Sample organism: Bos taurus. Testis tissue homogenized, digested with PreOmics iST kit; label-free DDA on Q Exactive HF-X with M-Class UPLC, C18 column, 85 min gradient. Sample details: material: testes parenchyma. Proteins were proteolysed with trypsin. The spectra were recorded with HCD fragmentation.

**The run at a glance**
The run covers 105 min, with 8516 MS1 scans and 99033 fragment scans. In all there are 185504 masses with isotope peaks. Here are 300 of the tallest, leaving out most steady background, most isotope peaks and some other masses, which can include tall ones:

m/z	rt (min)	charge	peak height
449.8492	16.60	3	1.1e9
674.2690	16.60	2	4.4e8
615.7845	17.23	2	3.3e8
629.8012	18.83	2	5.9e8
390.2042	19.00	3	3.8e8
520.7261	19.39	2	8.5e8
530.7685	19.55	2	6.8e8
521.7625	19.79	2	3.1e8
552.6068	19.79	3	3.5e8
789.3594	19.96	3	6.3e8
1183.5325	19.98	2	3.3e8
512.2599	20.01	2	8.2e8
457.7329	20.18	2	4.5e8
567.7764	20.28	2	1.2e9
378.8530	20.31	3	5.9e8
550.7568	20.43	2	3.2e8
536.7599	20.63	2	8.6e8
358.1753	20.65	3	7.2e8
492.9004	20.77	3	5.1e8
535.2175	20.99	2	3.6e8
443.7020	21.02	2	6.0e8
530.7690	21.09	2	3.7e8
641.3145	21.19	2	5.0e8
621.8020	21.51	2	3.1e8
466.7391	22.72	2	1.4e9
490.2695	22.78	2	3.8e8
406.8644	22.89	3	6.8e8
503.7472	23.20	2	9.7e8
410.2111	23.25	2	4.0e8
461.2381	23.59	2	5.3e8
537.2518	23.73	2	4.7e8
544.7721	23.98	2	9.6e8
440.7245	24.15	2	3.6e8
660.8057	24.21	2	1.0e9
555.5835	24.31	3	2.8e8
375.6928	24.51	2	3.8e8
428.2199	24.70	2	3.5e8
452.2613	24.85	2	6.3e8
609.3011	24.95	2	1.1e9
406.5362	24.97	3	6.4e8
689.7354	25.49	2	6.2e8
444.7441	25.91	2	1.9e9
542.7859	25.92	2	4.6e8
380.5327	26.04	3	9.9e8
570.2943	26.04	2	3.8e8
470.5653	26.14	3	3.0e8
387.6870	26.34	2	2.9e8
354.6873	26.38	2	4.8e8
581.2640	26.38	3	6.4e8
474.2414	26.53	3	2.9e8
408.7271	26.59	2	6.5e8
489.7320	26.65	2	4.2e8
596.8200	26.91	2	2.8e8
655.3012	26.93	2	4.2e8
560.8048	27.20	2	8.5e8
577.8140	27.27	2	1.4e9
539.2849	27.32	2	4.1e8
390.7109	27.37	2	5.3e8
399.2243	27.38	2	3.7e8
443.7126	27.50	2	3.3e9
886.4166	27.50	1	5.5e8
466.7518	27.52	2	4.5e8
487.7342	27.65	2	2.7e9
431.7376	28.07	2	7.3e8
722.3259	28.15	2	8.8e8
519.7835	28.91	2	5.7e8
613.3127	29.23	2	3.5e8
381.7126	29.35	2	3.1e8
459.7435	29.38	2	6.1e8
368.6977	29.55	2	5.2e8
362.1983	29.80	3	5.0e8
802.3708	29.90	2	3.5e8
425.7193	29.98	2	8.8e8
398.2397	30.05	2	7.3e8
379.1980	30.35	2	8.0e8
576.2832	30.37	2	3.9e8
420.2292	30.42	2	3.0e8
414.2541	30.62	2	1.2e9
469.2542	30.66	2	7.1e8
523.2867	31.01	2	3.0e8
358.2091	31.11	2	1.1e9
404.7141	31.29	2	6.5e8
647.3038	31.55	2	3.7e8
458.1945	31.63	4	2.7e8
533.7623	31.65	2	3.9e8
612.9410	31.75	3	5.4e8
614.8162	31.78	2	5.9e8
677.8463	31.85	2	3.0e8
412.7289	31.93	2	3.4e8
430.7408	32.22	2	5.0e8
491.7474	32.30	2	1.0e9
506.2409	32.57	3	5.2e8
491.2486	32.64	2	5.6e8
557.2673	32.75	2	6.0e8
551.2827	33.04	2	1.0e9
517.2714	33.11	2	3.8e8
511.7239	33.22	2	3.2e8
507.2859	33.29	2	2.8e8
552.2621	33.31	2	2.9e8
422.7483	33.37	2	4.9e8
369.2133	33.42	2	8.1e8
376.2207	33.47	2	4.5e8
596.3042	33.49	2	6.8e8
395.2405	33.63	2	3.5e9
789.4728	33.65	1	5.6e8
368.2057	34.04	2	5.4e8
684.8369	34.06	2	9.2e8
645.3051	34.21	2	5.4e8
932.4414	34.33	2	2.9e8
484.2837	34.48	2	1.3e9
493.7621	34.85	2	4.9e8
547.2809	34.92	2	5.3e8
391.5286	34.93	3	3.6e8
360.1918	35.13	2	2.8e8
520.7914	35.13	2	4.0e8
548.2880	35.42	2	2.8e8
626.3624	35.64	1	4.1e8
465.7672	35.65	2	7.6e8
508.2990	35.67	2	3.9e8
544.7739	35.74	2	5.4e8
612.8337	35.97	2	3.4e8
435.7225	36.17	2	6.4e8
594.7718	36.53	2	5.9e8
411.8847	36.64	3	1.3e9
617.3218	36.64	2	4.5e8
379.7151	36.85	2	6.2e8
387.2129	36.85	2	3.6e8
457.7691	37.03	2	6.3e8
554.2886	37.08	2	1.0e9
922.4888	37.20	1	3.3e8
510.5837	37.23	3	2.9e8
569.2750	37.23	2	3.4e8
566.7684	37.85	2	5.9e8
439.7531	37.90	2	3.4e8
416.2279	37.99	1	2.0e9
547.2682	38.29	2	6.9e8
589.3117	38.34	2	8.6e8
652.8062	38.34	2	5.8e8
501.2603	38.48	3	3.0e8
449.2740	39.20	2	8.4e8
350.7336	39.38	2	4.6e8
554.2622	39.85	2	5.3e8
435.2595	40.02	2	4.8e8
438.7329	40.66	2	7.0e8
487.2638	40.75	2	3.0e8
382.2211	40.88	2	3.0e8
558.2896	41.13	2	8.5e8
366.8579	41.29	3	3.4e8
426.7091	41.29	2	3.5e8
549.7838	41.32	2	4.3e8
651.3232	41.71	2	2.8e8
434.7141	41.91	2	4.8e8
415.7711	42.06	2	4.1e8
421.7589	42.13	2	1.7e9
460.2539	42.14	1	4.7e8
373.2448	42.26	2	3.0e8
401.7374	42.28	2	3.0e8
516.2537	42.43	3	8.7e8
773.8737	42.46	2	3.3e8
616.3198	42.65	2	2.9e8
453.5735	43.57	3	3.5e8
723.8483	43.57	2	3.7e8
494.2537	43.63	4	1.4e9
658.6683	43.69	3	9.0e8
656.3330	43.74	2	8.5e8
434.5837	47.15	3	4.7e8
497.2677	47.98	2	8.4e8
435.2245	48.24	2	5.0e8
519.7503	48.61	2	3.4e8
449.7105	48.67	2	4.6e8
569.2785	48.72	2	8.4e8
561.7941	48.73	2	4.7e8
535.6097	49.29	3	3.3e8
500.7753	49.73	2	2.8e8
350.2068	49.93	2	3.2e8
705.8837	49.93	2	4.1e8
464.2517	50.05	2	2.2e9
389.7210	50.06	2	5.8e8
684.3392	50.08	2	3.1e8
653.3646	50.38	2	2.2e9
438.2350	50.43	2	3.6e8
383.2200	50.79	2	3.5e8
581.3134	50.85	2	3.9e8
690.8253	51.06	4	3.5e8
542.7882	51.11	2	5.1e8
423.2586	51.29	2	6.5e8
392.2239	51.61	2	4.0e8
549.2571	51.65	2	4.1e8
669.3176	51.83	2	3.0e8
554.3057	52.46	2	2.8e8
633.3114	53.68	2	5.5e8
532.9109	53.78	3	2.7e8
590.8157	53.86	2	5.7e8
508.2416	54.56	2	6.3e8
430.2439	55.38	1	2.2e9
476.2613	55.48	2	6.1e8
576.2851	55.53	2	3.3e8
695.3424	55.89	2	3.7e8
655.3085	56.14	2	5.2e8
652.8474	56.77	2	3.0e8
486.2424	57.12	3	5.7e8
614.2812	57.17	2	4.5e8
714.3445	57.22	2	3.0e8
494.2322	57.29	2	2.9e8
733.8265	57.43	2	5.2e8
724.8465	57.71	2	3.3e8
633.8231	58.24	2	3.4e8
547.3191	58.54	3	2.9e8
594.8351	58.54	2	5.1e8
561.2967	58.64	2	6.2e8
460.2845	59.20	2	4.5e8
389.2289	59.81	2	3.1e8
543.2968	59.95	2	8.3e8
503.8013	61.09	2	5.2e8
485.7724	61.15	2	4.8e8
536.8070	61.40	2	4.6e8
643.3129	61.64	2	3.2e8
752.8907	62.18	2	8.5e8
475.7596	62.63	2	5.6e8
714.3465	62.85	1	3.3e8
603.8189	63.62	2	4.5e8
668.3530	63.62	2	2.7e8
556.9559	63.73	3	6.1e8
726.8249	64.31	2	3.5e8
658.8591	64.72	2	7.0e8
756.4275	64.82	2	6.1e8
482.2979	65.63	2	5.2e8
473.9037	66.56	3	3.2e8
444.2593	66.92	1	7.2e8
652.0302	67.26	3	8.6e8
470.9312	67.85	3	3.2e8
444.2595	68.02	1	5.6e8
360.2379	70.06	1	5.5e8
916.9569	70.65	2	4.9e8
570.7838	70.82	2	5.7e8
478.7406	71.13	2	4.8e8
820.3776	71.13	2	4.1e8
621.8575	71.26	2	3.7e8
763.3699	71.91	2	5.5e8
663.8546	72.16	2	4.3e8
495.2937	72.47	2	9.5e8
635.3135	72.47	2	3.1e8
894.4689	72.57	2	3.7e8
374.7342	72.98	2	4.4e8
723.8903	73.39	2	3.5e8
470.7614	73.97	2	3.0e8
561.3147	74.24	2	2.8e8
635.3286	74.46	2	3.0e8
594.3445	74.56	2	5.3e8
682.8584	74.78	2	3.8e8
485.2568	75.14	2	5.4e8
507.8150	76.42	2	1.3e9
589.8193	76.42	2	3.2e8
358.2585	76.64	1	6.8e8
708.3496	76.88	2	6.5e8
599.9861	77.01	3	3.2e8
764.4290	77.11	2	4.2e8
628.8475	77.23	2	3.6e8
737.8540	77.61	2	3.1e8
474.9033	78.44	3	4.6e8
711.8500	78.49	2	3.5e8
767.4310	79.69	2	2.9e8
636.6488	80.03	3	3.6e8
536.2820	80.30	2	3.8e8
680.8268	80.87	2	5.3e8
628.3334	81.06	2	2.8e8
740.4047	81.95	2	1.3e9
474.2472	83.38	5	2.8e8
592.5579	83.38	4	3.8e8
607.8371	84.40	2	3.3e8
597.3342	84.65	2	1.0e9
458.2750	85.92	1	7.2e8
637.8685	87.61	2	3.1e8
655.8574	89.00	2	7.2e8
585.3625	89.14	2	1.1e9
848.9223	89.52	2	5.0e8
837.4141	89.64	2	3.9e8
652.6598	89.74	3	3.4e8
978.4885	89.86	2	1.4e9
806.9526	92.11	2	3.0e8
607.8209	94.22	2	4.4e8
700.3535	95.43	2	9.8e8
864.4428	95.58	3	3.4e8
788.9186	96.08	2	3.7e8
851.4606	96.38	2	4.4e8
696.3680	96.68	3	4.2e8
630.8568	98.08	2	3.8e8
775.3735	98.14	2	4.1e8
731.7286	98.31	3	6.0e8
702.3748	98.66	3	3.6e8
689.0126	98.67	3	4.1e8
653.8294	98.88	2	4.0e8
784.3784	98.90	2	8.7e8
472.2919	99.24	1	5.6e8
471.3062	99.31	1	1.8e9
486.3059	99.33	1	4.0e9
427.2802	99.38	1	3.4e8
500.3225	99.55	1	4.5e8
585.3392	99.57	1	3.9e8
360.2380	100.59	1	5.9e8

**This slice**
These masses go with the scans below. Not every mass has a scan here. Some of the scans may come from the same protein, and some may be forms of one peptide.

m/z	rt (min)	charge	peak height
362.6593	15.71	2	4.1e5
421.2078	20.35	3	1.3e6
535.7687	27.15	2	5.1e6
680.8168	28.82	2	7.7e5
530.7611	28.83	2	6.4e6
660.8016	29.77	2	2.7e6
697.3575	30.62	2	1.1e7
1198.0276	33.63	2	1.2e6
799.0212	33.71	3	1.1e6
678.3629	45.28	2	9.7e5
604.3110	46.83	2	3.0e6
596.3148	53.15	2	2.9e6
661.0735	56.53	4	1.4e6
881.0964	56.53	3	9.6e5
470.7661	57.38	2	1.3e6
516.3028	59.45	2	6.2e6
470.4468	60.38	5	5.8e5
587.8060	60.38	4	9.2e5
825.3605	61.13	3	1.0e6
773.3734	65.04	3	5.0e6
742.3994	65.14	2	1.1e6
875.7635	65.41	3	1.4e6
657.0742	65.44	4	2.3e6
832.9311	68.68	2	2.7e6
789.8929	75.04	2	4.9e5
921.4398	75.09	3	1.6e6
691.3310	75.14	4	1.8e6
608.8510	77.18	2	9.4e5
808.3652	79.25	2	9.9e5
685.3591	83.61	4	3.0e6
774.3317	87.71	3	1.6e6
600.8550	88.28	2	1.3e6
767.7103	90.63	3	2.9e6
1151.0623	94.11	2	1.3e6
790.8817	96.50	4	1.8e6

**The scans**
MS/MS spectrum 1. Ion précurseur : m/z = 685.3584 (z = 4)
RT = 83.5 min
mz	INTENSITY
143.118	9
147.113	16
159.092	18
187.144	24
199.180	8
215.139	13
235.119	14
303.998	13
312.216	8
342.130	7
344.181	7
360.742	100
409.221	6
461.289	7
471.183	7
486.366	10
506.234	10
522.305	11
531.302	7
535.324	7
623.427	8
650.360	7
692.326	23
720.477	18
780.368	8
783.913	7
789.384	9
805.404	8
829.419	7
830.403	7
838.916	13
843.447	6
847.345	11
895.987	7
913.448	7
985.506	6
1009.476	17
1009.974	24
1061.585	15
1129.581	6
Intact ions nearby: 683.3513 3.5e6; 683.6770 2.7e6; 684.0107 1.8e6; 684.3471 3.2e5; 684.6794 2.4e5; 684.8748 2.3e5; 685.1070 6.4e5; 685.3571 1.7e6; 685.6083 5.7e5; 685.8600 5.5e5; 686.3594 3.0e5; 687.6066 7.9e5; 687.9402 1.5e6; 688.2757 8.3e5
Sequence: AVTHIQFTSWPDHGVPEDPHLLLK at M+1 (prob. 99%)
Fragment matches:
- a_2, 143.118
- y_1, 147.113
- Imm-W, 159.092
- y_3++, 187.144
- PH internal, 235.119
- y_5++, 312.216
- PED internal, 342.130
- y_6++, 360.742
- b_4, 409.221
- PHLL internal, 461.289
- y_4, 486.366
- PDHGV internal, 506.234
- b_5, 522.305
- y_9++, 531.302
- y_5, 623.427
- b_6, 650.360
- b_12++, 692.326
- y_6, 720.477
- b_14-H2O++, 780.368
- y_14++, 783.913
- b_14++, 789.384
- b_15-NH3++, 830.403
- b_15++, 838.916
- b_9, 985.506
- b_18++, 1009.476
- b_18++ iso1, 1009.974
- y_9, 1061.585

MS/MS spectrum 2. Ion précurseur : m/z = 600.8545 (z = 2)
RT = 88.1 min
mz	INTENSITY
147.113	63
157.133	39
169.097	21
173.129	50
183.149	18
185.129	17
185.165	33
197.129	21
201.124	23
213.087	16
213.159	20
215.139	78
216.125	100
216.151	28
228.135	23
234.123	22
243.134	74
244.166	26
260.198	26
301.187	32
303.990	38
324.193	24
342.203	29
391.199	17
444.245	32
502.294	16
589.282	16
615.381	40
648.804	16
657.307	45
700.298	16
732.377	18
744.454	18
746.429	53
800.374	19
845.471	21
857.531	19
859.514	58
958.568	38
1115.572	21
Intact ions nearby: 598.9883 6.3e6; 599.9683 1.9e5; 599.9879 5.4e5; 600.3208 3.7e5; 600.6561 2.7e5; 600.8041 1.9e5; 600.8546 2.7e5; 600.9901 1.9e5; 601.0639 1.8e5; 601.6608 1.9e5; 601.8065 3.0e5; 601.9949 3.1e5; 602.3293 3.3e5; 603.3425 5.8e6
Sequence: ELVLMIQNLK (prob. 99%)
Fragment matches:
- y_1, 147.113
- a_2, 215.139
- b_2, 243.134
- y_2, 260.198
- b_3-H2O, 324.193
- b_3, 342.203
- y_4, 502.294
- y_5, 615.381
- y_6, 746.429
- y_7, 859.514
- y_8, 958.568

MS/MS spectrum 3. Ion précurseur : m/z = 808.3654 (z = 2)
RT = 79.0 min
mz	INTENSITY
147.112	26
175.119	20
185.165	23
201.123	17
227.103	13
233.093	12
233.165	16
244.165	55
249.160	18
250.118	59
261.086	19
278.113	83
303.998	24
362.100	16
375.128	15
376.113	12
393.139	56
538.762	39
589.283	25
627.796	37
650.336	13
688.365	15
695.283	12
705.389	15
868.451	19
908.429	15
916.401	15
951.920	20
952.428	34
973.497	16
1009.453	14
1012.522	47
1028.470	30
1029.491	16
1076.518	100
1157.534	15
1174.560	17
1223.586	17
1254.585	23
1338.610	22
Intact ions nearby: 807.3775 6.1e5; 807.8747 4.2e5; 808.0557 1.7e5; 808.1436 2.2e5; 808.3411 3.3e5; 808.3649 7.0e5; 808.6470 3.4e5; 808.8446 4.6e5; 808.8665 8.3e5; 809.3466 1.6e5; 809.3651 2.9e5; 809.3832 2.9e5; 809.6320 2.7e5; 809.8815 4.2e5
Sequence: NYDFPAEM(+15.99)TGLWR (prob. 90%)
Fragment matches:
- y_1, 175.119
- a_2, 250.118
- b_2-NH3, 261.086
- b_2, 278.113
- b_3-H2O, 375.128
- b_3-NH3, 376.113
- b_3, 393.139
- y_9++, 538.762
- y_7, 908.429
- y_9-CH4SO, 1012.522
- y_9, 1076.518
- y_10, 1223.586
- y_11, 1338.610
Probable second peptide in the scan: MDDPEC(+57.02)YFNSLPK (2+, m/z 808.34): y_1 147.112, y_2 244.165, b_3 362.100, y_6 705.389, y_7 868.451, y_9 1157.534, y_10 1254.585

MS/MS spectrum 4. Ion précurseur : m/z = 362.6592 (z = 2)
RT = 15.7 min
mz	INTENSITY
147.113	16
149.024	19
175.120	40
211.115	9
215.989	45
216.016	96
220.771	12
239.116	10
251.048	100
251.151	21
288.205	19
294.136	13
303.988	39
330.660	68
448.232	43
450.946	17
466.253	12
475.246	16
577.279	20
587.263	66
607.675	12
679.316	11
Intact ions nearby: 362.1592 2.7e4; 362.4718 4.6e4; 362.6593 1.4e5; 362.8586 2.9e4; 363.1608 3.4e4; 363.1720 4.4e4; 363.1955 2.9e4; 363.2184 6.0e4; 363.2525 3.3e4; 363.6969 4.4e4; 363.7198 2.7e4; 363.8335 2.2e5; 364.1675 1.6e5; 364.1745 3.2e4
Sequence: not identified

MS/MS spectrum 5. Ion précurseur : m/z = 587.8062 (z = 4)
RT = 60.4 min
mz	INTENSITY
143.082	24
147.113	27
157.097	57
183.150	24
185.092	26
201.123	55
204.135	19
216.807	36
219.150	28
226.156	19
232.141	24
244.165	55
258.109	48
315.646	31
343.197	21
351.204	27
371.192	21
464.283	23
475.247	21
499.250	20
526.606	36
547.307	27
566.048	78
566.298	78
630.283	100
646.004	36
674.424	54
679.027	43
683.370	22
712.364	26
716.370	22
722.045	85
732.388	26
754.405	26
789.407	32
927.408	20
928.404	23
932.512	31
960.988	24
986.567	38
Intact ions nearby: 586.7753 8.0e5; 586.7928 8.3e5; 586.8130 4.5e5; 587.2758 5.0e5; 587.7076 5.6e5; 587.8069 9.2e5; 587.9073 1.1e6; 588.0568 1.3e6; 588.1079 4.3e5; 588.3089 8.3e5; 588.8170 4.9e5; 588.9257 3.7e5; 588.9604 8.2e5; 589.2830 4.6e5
Sequence: SPEVLRPFDLQEAEAREHPK (prob. 90%)
Fragment matches:
- y_1, 147.113
- a_2, 157.097
- b_2, 185.092
- y_2-H2O, 226.156
- y_2, 244.165
- LQE internal, 371.192
- y_19++++, 566.048
- y_19++++ iso1, 566.298
- y_16+++, 646.004
- y_17+++, 679.027
- y_18+++, 722.045

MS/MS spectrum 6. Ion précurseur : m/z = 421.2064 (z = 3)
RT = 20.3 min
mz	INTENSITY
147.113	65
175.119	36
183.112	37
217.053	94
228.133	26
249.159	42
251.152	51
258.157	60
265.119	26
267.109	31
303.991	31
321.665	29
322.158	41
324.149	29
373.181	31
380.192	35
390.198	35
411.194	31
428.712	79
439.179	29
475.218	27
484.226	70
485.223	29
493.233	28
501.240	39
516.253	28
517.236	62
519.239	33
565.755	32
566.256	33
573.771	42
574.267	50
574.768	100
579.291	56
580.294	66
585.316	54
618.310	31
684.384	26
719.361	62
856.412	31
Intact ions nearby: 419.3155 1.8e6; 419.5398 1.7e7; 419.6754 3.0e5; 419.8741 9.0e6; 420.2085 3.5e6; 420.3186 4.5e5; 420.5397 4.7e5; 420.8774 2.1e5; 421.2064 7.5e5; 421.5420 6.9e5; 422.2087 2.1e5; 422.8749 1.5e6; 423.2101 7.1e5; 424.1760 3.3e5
Sequence: LYEHTVEGGEK (prob. 99%)
Fragment matches:
- y_1, 147.113
- a_2, 249.159
- y_4, 390.198
- y_8++, 428.712
- y_9-H2O++, 484.226
- y_9++, 493.233
- y_5, 519.239
- y_10-H2O++, 565.755
- y_10-NH3++, 566.256
- y_10++, 574.768
- y_6, 618.310
- y_7, 719.361
- y_8, 856.412

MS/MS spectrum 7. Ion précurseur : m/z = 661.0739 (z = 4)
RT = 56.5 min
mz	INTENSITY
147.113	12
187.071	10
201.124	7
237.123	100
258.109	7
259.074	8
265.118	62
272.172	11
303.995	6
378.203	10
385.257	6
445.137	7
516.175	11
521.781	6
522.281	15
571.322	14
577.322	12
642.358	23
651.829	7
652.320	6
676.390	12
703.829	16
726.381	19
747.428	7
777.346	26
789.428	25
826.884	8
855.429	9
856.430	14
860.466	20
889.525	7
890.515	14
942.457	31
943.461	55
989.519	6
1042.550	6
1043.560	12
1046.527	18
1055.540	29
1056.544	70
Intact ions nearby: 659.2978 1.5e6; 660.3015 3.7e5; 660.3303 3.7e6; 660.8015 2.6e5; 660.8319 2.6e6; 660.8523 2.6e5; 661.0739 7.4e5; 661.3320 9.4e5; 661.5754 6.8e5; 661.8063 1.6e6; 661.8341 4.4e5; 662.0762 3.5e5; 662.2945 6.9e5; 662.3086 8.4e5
Sequence: VHAIQC(+57.02)DVRDPDM(+15.99)VQNAVSETIK (prob. 90%)
Fragment matches:
- y_1, 147.113
- y_5, 577.322
- y_6, 676.390
- b_12++, 703.829
- y_7, 747.428
- b_13++, 777.346
- b_14++, 826.884
- y_9, 989.519
Probable second peptide in the scan: EM(+15.99)GEAFAADIPR (2+, m/z 661.81): y_2 272.172, y_3 385.257, y_5 571.322, y_6 642.358, y_7 789.428, y_8 860.466, y_10 1046.527

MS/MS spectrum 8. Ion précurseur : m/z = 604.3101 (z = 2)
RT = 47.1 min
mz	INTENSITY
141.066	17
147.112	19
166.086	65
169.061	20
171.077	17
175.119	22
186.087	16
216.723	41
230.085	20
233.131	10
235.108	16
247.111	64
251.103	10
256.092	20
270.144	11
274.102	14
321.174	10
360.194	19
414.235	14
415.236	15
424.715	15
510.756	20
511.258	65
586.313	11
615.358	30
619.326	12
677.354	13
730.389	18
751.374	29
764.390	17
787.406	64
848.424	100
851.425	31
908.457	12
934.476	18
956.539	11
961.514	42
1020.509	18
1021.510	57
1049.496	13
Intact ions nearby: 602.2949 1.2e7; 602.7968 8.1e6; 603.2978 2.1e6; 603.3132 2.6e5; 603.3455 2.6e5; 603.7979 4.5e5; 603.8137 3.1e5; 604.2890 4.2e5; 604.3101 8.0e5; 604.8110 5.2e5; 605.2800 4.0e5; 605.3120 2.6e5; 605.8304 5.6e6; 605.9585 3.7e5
Sequence: VM(+15.99)LPANSFQGK (prob. 90%)
Fragment matches:
- y_1, 147.112
- b_2, 247.111
- b_3, 360.194
- y_8++, 424.715
- y_7, 751.374
- y_8, 848.424
- y_9, 961.514

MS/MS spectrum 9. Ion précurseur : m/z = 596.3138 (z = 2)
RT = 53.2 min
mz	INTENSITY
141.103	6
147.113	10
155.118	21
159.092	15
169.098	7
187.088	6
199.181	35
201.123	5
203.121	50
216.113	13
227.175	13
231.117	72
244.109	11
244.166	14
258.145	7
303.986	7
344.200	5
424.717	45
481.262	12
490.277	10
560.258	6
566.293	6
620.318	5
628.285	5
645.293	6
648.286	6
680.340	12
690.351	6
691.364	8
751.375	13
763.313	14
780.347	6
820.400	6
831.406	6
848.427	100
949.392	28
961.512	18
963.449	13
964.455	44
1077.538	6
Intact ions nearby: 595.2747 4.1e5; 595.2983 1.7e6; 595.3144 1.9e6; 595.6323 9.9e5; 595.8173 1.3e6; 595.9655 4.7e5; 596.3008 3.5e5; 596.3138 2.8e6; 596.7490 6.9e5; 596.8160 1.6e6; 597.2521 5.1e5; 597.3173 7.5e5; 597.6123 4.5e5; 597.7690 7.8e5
Compared with scan 8, the neutral mass is about 15.99 Da lighter. Recurring here: that scan's y_1, y_7, y_8, y_8++ and y_9. Moved by the same mass: scan 8's b_2 to 231.117, b_3 to 344.200.
Sequence: VMLPANSFQGK (prob. 99%)
Fragment matches:
- PA-CO internal, 141.103
- y_1, 147.113
- PA internal, 169.098
- a_2, 203.121
- b_2, 231.117
- b_3, 344.200
- y_8++, 424.717
- y_9++, 481.262
- y_5, 566.293
- y_6, 680.340
- y_7, 751.375
- y_8-NH3, 831.406
- y_8, 848.427
- y_9, 961.512

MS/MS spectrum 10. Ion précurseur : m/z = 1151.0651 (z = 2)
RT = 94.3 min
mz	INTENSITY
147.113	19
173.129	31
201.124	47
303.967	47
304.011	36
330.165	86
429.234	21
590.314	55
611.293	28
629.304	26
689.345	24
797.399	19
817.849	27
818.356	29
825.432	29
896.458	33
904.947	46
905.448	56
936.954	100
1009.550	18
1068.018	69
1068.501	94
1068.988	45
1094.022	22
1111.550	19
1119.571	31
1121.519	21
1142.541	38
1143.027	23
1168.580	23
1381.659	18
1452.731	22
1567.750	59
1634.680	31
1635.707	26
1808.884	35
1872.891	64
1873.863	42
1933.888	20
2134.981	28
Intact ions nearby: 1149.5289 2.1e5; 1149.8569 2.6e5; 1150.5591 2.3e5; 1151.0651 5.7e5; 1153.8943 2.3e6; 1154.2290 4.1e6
Sequence: TVEVPMM(+15.99)TLDLETPYFRDK (prob. 55%); or TVEVPM(+15.99)MTLDLETPYFRDK (prob. 35%)
Fragment matches under the best match:
- y_1, 147.113
- a_2, 173.129
- b_2, 201.124
- b_3, 330.165
- b_4, 429.234
- y_6, 825.432
- y_15-CH4SO++, 904.947
- y_15-CH4SO++ iso1, 905.448
- y_15++, 936.954
- b_18-H2O++, 1068.988
- prec-NH3++, 1142.541
- y_9, 1168.580
- y_15-CH4SO, 1808.884
- y_15, 1872.891

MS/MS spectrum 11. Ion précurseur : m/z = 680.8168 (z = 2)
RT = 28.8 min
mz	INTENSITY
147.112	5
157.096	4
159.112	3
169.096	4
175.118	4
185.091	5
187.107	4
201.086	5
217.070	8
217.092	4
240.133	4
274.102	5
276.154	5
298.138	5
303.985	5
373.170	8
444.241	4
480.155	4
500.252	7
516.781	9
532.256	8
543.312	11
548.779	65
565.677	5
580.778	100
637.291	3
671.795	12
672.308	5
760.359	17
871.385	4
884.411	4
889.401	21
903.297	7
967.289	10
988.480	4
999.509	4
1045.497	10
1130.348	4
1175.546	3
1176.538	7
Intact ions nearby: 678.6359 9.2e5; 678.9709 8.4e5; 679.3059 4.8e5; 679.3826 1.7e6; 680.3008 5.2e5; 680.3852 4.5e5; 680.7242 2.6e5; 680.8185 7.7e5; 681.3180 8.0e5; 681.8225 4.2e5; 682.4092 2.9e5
Sequence: VSEGVEGC(+57.02)PAVEK (prob. 90%)
Fragment matches:
- y_1, 147.112
- a_2, 159.112
- b_2-H2O, 169.096
- b_2, 187.107
- SEG internal, 274.102
- y_2, 276.154
- b_3-H2O, 298.138
- b_4, 373.170
- y_5, 543.312
- prec-NH3++, 672.308
- y_7, 760.359
- y_8-H2O, 871.385
- y_8, 889.401
- y_9, 988.480
- y_10, 1045.497

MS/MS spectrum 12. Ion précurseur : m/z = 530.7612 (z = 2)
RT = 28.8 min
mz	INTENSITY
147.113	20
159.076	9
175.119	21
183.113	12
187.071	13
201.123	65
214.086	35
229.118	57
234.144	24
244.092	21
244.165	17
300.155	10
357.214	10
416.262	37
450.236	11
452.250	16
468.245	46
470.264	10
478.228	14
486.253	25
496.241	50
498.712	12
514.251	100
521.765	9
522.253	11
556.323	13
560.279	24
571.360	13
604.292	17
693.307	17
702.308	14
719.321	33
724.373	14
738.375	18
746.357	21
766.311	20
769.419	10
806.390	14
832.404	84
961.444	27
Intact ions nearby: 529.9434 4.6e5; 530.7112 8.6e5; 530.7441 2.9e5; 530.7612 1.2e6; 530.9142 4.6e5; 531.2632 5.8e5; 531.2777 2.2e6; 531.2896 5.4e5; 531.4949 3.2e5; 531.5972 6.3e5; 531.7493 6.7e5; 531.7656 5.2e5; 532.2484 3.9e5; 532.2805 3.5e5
Sequence: VEIDNEVDK (prob. 99%)
Fragment matches:
- y_1, 147.113
- a_2, 201.123
- b_2, 229.118
- prec-NH3++, 522.253
- y_5, 604.292
- y_6, 719.321
- y_7, 832.404
- y_8, 961.444

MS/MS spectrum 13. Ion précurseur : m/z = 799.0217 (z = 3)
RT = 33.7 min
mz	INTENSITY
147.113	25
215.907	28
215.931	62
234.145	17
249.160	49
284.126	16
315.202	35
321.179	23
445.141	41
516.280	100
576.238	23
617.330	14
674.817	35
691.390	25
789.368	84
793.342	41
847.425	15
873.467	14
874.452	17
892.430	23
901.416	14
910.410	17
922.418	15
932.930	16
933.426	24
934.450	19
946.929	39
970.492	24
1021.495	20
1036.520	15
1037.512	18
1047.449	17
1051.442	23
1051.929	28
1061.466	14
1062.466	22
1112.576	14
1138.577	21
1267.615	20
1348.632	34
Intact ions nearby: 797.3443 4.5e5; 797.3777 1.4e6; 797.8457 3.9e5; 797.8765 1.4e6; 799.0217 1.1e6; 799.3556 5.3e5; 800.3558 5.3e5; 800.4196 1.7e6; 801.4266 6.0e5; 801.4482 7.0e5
Sequence: EM(+15.99)GEIPGESTPTESSTESSQPAK (prob. 90%)
Fragment matches:
- y_1, 147.113
- PGE internal, 284.126
- y_3, 315.202
- b_4-H2O, 445.141
- b_5, 576.238
- y_6, 617.330
- y_13++, 674.817
- prec-NH3+++, 793.342
- y_8, 847.425
- y_18-H2O++, 901.416
- y_18++, 910.410
- y_9, 934.450
- y_10, 1021.495
- b_10, 1047.449
- y_13, 1348.632

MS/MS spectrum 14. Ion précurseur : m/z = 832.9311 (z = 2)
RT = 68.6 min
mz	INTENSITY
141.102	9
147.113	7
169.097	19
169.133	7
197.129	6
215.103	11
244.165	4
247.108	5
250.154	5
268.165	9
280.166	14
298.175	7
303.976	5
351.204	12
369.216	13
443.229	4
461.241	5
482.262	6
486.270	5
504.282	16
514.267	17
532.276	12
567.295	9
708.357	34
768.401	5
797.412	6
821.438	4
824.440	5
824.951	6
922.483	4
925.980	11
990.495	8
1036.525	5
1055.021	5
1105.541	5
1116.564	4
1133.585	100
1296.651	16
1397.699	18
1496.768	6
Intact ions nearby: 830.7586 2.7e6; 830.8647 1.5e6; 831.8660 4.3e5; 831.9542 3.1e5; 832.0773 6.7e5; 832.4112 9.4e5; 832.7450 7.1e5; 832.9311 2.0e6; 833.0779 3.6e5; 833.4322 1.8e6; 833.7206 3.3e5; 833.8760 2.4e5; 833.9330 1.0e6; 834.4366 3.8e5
Sequence: APVTYPNTLPESFTK (prob. 99%)
Fragment matches:
- a_2, 141.102
- y_1, 147.113
- b_2, 169.097
- PV-CO internal, 169.133
- PV internal, 197.129
- b_3-H2O, 250.154
- b_3, 268.165
- PVT-H2O internal, 280.166
- PVT internal, 298.175
- b_4-H2O, 351.204
- b_4, 369.216
- PVTY internal, 461.241
- y_4, 482.262
- a_5, 504.282
- b_5-H2O, 514.267
- b_5, 532.276
- y_10++, 567.295
- y_6, 708.357
- y_14++, 797.412
- y_7, 821.438
- y_8, 922.483
- y_9, 1036.525
- y_10-NH3, 1116.564
- y_10, 1133.585
- y_11, 1296.651
- y_12, 1397.699
- y_13, 1496.768

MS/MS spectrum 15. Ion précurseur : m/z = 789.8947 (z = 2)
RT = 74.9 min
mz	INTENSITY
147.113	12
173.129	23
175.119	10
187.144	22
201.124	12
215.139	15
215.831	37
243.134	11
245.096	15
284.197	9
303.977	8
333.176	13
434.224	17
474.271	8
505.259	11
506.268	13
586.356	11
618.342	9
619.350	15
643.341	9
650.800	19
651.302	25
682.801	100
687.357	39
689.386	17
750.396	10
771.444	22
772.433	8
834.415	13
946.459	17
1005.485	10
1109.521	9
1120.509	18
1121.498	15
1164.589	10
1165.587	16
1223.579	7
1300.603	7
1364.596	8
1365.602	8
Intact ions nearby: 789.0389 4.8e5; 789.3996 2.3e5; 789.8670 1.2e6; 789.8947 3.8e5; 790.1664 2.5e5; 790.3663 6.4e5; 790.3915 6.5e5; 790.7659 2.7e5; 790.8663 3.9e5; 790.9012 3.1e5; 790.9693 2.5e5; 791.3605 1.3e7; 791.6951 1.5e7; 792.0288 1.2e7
Sequence: LELNYC(+57.02)VPMGVQR (prob. 99%)
Fragment matches:
- y_1, 175.119
- a_2, 215.139
- b_2, 243.134
- y_6, 687.357
- y_8, 946.459
- y_9, 1109.521
- b_9, 1120.509
- y_10, 1223.579

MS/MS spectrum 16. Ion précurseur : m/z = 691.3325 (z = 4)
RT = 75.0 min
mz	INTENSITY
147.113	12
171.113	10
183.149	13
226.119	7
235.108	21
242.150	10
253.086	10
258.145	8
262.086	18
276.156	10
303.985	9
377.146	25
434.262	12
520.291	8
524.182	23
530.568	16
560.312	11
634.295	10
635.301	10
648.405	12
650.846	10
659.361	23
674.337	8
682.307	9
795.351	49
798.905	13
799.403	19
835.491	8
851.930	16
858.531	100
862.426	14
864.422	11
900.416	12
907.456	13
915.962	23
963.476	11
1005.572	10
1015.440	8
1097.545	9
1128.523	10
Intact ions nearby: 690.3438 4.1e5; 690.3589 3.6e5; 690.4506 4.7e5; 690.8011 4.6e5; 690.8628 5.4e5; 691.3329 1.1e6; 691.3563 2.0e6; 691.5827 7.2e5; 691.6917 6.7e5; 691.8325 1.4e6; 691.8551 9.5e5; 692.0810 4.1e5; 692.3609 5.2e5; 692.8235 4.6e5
Sequence: KLDDYLNTPLPEEIDADTRGDDEK (prob. 90%)
Fragment matches:
- y_1, 147.113
- y_2-H2O, 258.145
- y_2, 276.156
- y_14+++, 530.568
- y_17+++, 634.295
- b_5, 635.301
- y_12++, 682.307
- y_14++, 795.351
- b_7, 862.426
- y_16++, 900.416
- b_8, 963.476

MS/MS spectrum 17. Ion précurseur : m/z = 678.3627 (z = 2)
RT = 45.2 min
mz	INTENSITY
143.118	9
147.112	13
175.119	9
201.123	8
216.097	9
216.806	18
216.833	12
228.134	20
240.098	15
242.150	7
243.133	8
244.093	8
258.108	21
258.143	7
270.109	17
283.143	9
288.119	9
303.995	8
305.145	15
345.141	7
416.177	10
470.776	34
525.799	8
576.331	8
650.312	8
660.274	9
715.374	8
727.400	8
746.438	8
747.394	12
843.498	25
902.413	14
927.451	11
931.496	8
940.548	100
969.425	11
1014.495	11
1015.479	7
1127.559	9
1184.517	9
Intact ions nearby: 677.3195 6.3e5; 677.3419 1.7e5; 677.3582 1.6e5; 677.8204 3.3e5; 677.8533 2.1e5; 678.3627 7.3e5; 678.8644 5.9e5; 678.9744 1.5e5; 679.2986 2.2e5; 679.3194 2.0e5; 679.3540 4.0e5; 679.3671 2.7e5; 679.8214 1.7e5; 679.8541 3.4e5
Sequence: ASEQPPGLSTLQK (prob. 99%)
Fragment matches:
- y_1, 147.112
- LS internal, 201.123
- EQ-H2O internal, 240.098
- LQ internal, 242.150
- EQ internal, 258.108
- y_2-NH3, 258.143
- b_3-H2O, 270.109
- b_3, 288.119
- SEQ internal, 345.141
- b_4, 416.177
- y_9++, 470.776
- y_10-H2O++, 525.799
- y_5, 576.331
- y_7, 746.438
- y_8, 843.498
- y_9, 940.548

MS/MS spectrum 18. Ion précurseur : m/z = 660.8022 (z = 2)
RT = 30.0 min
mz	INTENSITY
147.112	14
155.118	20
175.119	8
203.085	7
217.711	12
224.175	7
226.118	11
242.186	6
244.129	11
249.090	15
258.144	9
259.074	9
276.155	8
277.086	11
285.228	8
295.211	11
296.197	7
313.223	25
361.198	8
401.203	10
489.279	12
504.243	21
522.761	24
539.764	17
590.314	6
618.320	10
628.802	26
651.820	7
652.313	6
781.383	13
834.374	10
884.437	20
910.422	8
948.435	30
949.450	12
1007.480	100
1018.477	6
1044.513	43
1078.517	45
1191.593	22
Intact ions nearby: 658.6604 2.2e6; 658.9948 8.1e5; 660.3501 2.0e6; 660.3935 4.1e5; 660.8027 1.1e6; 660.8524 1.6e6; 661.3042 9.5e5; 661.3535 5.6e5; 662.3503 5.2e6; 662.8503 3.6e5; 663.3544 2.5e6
Sequence: M(+15.99)EPLNNVC(+57.02)AEK (prob. 90%)
Fragment matches:
- y_1, 147.112
- a_2, 249.090
- y_2-H2O, 258.144
- b_2-H2O, 259.074
- y_2, 276.155
- b_2, 277.086
- y_9++, 522.761
- prec-CH4SO++, 628.802
- y_7, 834.374
- y_9, 1044.513
Probable second peptide in the scan: KLAPEYEAAATR (2+, m/z 660.35): y_1 175.119, b_2 242.186, b_3 313.223, y_5 489.279, y_6 618.320, y_7 781.383, y_8 910.422, y_9 1007.480, y_10 1078.517, y_11 1191.593

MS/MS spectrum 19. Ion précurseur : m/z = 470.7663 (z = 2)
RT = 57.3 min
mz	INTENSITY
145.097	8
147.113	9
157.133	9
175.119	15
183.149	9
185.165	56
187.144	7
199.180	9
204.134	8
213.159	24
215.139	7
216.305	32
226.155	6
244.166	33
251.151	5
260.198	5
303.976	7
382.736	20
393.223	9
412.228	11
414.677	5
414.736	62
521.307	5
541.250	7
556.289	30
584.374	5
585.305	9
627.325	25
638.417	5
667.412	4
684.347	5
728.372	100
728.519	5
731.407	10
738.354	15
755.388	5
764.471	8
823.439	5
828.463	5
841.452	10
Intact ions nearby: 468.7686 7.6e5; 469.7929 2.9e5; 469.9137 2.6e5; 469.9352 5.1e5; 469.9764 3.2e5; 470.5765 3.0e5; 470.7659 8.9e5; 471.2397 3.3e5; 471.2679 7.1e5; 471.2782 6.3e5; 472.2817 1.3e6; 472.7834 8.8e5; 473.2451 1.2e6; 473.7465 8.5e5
Sequence: VLTAYAFR (prob. 99%)
Fragment matches:
- y_1, 175.119
- a_2, 185.165
- LT-CO internal, 187.144
- b_2, 213.159
- LT internal, 215.139
- y_3, 393.223
- y_7-H2O++, 412.228
- y_4, 556.289
- y_5, 627.325
- y_6, 728.372
- y_7-H2O, 823.439
- y_7, 841.452
Probable second peptide in the scan: LPM(+15.99)NLLPK (2+, m/z 471.28): y_1 147.113, y_2 244.166, y_5 584.374, b_5 585.305, y_6 731.407, y_7 828.463

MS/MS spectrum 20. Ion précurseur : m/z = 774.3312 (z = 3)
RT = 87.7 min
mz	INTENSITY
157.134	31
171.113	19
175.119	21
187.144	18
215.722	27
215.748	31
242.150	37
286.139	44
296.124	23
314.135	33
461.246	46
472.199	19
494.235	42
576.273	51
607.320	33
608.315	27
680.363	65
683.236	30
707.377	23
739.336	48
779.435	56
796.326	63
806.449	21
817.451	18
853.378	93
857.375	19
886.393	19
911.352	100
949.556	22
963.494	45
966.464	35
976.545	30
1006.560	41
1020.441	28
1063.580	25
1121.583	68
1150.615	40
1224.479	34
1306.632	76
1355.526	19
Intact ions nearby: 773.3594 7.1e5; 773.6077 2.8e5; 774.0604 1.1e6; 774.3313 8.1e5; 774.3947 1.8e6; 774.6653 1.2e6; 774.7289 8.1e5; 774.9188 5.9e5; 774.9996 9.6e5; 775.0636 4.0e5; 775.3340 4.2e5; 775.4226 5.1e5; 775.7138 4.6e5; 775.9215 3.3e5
Sequence: HDDEWIDPTDMLNYDAASGR (prob. 99%)
Fragment matches:
- y_1, 175.119
- DPT-H2O internal, 296.124
- DPT internal, 314.135
- y_5, 461.246
- y_6, 576.273
- b_5, 683.236
- y_7, 739.336
- b_6, 796.326
- y_8, 853.378
- b_7, 911.352
- y_9, 966.464
- b_10, 1224.479
- b_11, 1355.526

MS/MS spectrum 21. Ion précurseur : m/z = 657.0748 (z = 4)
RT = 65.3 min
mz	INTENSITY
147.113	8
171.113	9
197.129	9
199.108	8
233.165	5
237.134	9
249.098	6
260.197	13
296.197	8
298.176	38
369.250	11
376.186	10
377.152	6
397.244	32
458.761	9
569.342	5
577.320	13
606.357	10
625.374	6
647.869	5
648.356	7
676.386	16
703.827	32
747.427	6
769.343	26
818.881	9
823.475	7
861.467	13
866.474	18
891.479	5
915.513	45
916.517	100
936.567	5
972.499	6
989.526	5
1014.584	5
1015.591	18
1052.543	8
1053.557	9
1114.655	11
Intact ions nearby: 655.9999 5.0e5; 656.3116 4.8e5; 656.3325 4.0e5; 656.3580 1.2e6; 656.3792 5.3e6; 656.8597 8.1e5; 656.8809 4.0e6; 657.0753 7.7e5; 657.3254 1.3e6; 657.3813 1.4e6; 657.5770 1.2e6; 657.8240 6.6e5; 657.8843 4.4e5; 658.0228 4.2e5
Relative to scan 7, this peptide measures about 16.00 Da lighter. The peaks in common include that scan's b_12++, y_1, y_5, y_6, y_7 and y_9. Shifted by that mass, divided by the ion's charge: that scan's b_13++ to 769.343, b_14++ to 818.881.
Sequence: VHAIQC(+57.02)DVRDPDMVQNAVSETIK (prob. 90%)
Fragment matches:
- y_1, 147.113
- b_2, 237.134
- y_2, 260.197
- y_5, 577.320
- y_6, 676.386
- b_12++, 703.827
- y_7, 747.427
- b_13++, 769.343
- b_14++, 818.881
- y_8, 861.467
- y_9-NH3, 972.499
- y_9, 989.526

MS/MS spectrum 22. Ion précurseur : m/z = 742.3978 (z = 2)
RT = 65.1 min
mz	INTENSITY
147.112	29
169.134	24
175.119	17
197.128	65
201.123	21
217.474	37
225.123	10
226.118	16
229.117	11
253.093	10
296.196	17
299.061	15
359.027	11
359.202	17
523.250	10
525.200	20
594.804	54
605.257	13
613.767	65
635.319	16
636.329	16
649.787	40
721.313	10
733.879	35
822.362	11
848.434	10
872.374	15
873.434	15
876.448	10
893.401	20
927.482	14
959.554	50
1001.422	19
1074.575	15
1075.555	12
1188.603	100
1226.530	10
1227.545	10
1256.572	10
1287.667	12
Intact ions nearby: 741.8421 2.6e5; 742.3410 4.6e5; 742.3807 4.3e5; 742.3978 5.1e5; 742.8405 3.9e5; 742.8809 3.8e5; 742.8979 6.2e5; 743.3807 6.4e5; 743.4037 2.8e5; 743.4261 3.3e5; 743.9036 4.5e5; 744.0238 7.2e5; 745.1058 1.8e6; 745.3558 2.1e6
Sequence: VPVPSQQLFEPSR (prob. 99%)
Fragment matches:
- a_2, 169.134
- y_1, 175.119
- b_2, 197.128
- b_3, 296.196
- y_3, 359.202
- y_10++, 594.804
- y_5, 635.319
- prec-NH3++, 733.879
- y_7, 876.448
- y_10, 1188.603
- y_11, 1287.667

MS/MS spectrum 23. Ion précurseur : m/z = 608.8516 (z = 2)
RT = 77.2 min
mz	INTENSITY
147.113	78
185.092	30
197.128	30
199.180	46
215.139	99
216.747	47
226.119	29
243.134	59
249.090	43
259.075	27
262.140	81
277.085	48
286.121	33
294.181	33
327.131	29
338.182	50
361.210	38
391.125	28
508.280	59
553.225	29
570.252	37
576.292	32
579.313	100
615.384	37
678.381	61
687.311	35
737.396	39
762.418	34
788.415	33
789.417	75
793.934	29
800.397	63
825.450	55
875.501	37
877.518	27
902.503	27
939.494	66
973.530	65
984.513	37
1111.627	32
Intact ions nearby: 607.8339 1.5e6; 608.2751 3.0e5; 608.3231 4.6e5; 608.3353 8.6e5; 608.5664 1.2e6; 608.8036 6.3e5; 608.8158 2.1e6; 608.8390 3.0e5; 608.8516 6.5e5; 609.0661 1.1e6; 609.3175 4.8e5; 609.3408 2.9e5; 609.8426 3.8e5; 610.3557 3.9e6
Relative to scan 2, the neutral mass is about 15.99 Da heavier. Recurring here: scan 2's b_2, y_1 and y_5. Moved by the same mass: that scan's y_6 to 762.418, y_7 to 875.501.
Sequence: ELVLM(+15.99)IQNLK (prob. 99%)
Fragment matches:
- y_1, 147.113
- a_2, 215.139
- b_2, 243.134
- y_5, 615.384
- y_6, 762.418
- b_7-H2O, 825.450
- y_7, 875.501
- b_8-H2O, 939.494

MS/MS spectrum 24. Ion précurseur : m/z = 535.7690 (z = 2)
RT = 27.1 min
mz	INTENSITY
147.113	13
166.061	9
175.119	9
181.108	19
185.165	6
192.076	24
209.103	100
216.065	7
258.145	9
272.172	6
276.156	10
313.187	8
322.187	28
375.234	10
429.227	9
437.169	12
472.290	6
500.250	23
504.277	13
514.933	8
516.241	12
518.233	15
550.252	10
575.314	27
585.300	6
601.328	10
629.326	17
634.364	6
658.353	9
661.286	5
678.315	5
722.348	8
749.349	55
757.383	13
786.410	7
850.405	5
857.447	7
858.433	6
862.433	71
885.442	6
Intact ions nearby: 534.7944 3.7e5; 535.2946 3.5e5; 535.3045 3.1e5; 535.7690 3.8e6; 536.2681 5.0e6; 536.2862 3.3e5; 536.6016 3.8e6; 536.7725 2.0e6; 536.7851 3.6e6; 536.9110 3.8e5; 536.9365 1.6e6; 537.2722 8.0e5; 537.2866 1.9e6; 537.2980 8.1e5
Sequence: no confident match

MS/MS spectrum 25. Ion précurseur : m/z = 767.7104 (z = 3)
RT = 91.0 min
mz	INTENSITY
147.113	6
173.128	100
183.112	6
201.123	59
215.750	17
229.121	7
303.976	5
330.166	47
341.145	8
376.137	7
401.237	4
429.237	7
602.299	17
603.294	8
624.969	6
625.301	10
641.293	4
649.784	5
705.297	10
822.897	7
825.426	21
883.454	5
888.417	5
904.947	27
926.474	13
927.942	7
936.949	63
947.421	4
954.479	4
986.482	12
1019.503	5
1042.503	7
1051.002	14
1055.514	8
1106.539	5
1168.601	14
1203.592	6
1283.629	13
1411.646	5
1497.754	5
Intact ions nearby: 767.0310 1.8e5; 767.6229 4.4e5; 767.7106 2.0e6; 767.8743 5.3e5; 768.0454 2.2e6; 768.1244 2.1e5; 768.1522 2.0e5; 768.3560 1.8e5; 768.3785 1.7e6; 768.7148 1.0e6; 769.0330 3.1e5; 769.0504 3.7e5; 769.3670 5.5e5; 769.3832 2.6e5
Sequence: TVEVPMM(+15.99)TLDLETPYFRDK (prob. 90%); or TVEVPM(+15.99)MTLDLETPYFRDK (prob. 10%)
Fragment matches under the best match:
- y_1, 147.113
- a_2, 173.128
- b_2-H2O, 183.112
- b_2, 201.123
- b_3, 330.166
- PMM(+15.99) internal, 376.137
- a_4, 401.237
- b_4, 429.237
- PMM(+15.99)TLD internal, 705.297
- y_13++, 822.897
- y_6, 825.426
- y_14++, 888.417
- y_15-CH4SO++, 904.947
- y_7, 926.474
- y_15-H2O++, 927.942
- y_15++, 936.949
- y_16-CH4SO++, 954.479
- y_16++, 986.482
- y_17++, 1051.002
- y_8, 1055.514
- y_9, 1168.601
- y_10, 1283.629
- y_12, 1497.754

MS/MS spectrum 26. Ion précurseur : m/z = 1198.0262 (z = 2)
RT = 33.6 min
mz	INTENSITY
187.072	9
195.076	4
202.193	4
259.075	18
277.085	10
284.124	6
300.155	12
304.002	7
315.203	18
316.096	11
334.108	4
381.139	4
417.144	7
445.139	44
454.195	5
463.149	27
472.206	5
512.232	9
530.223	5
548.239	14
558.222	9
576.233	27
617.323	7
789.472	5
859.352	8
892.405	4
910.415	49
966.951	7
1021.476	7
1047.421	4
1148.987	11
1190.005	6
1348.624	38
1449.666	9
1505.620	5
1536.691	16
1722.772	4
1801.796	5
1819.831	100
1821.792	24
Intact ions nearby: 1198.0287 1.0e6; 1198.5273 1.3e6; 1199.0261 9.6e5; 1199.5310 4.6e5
Same neutral mass as scan 13, at another charge and at about the same time. Recurring here: that scan's b_5, y_3, y_6, y_10, y_13 and y_18++.
Sequence: EM(+15.99)GEIPGESTPTESSTESSQPAK (prob. 99%)
Fragment matches:
- GE internal, 187.072
- b_2-H2O, 259.075
- b_2, 277.085
- PGE internal, 284.124
- GEI internal, 300.155
- y_3, 315.203
- b_3-H2O, 316.096
- b_3, 334.108
- b_4-H2O, 445.139
- b_4, 463.149
- PGEST internal, 472.206
- b_5-CH4SO, 512.232
- a_5, 548.239
- b_5-H2O, 558.222
- b_5, 576.233
- y_6, 617.323
- b_8, 859.352
- y_18++, 910.415
- y_19++, 966.951
- y_10, 1021.476
- b_10, 1047.421
- y_13, 1348.624
- y_14, 1449.666
- y_15, 1536.691
- y_17, 1722.772
- y_18-H2O, 1801.796
- y_18, 1819.831

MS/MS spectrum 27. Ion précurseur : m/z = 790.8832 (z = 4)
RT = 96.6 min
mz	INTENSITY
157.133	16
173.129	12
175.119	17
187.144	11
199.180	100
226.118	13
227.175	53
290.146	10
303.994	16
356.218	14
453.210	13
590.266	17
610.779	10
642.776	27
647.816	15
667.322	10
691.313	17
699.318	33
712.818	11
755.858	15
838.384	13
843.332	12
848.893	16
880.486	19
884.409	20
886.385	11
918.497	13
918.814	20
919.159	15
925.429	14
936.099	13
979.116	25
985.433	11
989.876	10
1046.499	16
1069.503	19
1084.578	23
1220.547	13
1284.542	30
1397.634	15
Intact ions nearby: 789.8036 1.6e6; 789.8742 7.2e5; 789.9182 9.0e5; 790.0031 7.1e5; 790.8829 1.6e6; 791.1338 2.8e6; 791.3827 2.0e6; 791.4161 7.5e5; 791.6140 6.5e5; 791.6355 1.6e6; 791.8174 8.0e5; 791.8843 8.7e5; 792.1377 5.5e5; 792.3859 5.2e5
Sequence: LLEMNLM(+15.99)HAPQVADAILGNQM(+15.99)FTHYDR (prob. 60%); or LLEM(+15.99)NLMHAPQVADAILGNQM(+15.99)FTHYDR (prob. 35%)
Fragment matches under the best match:
- y_1, 175.119
- a_2, 199.180
- PQ internal, 226.118
- b_2, 227.175
- y_2, 290.146
- b_3, 356.218
- y_3, 453.210
- y_4, 590.266
- y_10-CH4SO++, 610.779
- y_10++, 642.776
- b_11++, 647.816
- y_11-CH4SO++, 667.322
- y_5, 691.313
- y_11++, 699.318
- y_12++, 755.858
- y_6, 838.384
- y_14++, 848.893
- y_15++, 884.409
- y_16-NH3++, 925.429
- y_18++, 1046.499
- y_10-CH4SO, 1220.547
- y_10, 1284.542
- y_11, 1397.634

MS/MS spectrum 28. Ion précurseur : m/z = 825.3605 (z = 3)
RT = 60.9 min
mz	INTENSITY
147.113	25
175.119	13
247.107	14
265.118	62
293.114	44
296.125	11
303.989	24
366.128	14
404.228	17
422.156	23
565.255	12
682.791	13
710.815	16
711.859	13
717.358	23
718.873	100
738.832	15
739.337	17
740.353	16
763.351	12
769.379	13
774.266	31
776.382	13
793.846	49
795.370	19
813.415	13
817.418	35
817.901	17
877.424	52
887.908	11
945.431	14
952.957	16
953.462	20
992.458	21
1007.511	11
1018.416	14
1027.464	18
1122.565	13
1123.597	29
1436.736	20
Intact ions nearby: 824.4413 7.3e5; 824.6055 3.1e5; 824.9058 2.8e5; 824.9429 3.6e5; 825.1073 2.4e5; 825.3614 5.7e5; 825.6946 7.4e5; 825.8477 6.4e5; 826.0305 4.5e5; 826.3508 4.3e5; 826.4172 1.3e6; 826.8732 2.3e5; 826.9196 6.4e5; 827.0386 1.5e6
Sequence: YEEYDNAIITM(+15.99)M(+15.99)NHPTDAWK (prob. 90%)
Fragment matches:
- y_1, 147.113
- a_2, 265.118
- b_2, 293.114
- y_3, 404.228
- b_3, 422.156
- y_6, 717.358
- y_12++, 738.832
- y_12++ iso1, 739.337
- y_13++, 795.370
- y_15++, 887.908
- y_16++, 945.431

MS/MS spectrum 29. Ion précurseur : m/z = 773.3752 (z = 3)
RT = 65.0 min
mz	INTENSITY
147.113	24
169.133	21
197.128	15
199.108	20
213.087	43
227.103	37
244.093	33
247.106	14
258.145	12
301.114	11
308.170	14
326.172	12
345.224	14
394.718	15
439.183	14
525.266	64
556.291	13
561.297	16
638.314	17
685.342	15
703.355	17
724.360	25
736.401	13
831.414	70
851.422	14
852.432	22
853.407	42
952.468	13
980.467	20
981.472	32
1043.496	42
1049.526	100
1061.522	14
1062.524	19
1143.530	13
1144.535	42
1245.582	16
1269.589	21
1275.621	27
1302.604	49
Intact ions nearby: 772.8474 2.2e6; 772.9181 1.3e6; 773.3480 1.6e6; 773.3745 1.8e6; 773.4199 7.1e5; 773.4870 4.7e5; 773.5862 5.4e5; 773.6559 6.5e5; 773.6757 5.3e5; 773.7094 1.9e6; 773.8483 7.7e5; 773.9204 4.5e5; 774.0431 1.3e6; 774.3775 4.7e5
Sequence: VAHFTFQPDPEPVEYGQTQK (prob. 99%)
Fragment matches:
- y_1, 147.113
- PV-CO internal, 169.133
- PV internal, 197.128
- PE-CO internal, 199.108
- PD internal, 213.087
- PE internal, 227.103
- y_2-NH3, 258.145
- b_3, 308.170
- EPV internal, 326.172
- PDPE internal, 439.183
- y_9++, 525.266
- b_5, 556.291
- y_5, 561.297
- y_11++, 638.314
- b_6-H2O, 685.342
- b_6, 703.355
- y_6, 724.360
- b_7, 831.414
- y_7, 853.407
- y_8, 952.468
- b_9, 1043.496
- y_9, 1049.526
- b_11, 1269.589
- y_11, 1275.621

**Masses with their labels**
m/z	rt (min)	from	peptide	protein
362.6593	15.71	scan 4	not assigned	-
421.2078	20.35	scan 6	LYEHTVEGGEK	TNXB
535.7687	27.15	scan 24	not assigned	-
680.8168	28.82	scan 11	VSEGVEGC(+57.02)PAVEK	CLCC1
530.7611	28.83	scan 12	VEIDNEVDK	PTPRC
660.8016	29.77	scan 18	M(+15.99)EPLNNVC(+57.02)AEK	CLCC1
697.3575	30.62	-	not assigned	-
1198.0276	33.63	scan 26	EM(+15.99)GEIPGESTPTESSTESSQPAK	CLCC1
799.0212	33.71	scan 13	EM(+15.99)GEIPGESTPTESSTESSQPAK	CLCC1
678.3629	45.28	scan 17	ASEQPPGLSTLQK	MTMR3
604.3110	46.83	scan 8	VM(+15.99)LPANSFQGK	DECR1
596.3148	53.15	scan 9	VMLPANSFQGK	DECR1
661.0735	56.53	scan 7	VHAIQC(+57.02)DVRDPDM(+15.99)VQNAVSETIK	DECR1
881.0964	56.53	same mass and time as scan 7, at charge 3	VHAIQC(+57.02)DVRDPDM(+15.99)VQNAVSETIK	DECR1
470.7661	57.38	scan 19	VLTAYAFR	TBC1D9B
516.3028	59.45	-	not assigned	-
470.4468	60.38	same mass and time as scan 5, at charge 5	SPEVLRPFDLQEAEAREHPK	CLCC1
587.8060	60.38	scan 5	SPEVLRPFDLQEAEAREHPK	CLCC1
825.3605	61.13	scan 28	YEEYDNAIITM(+15.99)M(+15.99)NHPTDAWK	CLTC
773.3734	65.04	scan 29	VAHFTFQPDPEPVEYGQTQK	BCKDHB
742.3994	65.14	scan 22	VPVPSQQLFEPSR	MTMR3
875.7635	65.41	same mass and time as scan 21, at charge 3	VHAIQC(+57.02)DVRDPDMVQNAVSETIK	DECR1
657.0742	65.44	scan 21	VHAIQC(+57.02)DVRDPDMVQNAVSETIK	DECR1
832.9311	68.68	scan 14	APVTYPNTLPESFTK	NELFB
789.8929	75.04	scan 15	LELNYC(+57.02)VPMGVQR	SAMM50
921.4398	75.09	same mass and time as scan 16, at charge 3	KLDDYLNTPLPEEIDADTRGDDEK	CLIC5
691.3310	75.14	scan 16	KLDDYLNTPLPEEIDADTRGDDEK	CLIC5
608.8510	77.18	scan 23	ELVLM(+15.99)IQNLK	PTPRC
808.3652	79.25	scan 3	NYDFPAEM(+15.99)TGLWR	CLIC5
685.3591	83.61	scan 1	AVTHIQFTSWPDHGVPEDPHLLLK at M+1	PTPRC
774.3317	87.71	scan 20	HDDEWIDPTDMLNYDAASGR	CLCC1
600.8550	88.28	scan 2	ELVLMIQNLK	PTPRC
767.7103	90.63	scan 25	TVEVPMM(+15.99)TLDLETPYFRDK (site uncertain)	SERPINA3-5
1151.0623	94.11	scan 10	TVEVPMM(+15.99)TLDLETPYFRDK (site uncertain)	SERPINA3-5
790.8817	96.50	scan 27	LLEMNLM(+15.99)HAPQVADAILGNQM(+15.99)FTHYDR (site uncertain)	CLTC

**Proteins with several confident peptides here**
- Scans 1, 2, 12 and 23: 3 peptides of Receptor-type tyrosine-protein phosphatase C (PTPRC, A0AAA9S9Q3). These scans cover residues 839-862, 1165-1174 and 1275-1283 of its 1334 residues.
- Scans 3 and 16: 2 peptides of Chloride intracellular channel protein 5 (CLIC5, P35526). These scans cover residues 332-355 and 390-402 of its 437 residues.
- Scans 5, 11, 13, 18, 20 and 26: 5 peptides of Chloride channel CLIC-like protein 1 (CLCC1, Q1LZF8). These scans cover residues 19-38, 247-257, 438-457, 473-495 and 502-514 of its 542 residues.
- Scans 7, 8, 9 and 21: 2 peptides of 2,4-dienoyl-CoA reductase [(3E)-enoyl-CoA-producing], mitochondrial (DECR1, A0A3Q1LNW7). These scans cover residues 44-54 and 105-127 of its 329 residues.
- Scans 17 and 22: 2 peptides of phosphatidylinositol-3,5-bisphosphate 3-phosphatase (MTMR3, A0A3Q1MNY6). These scans cover residues 932-944 and 1160-1172 of its 1201 residues.
- Scans 27 and 28: 2 peptides of Clathrin heavy chain 1 (CLTC, P49951). These scans cover residues 584-610 and 1368-1387 of its 1675 residues.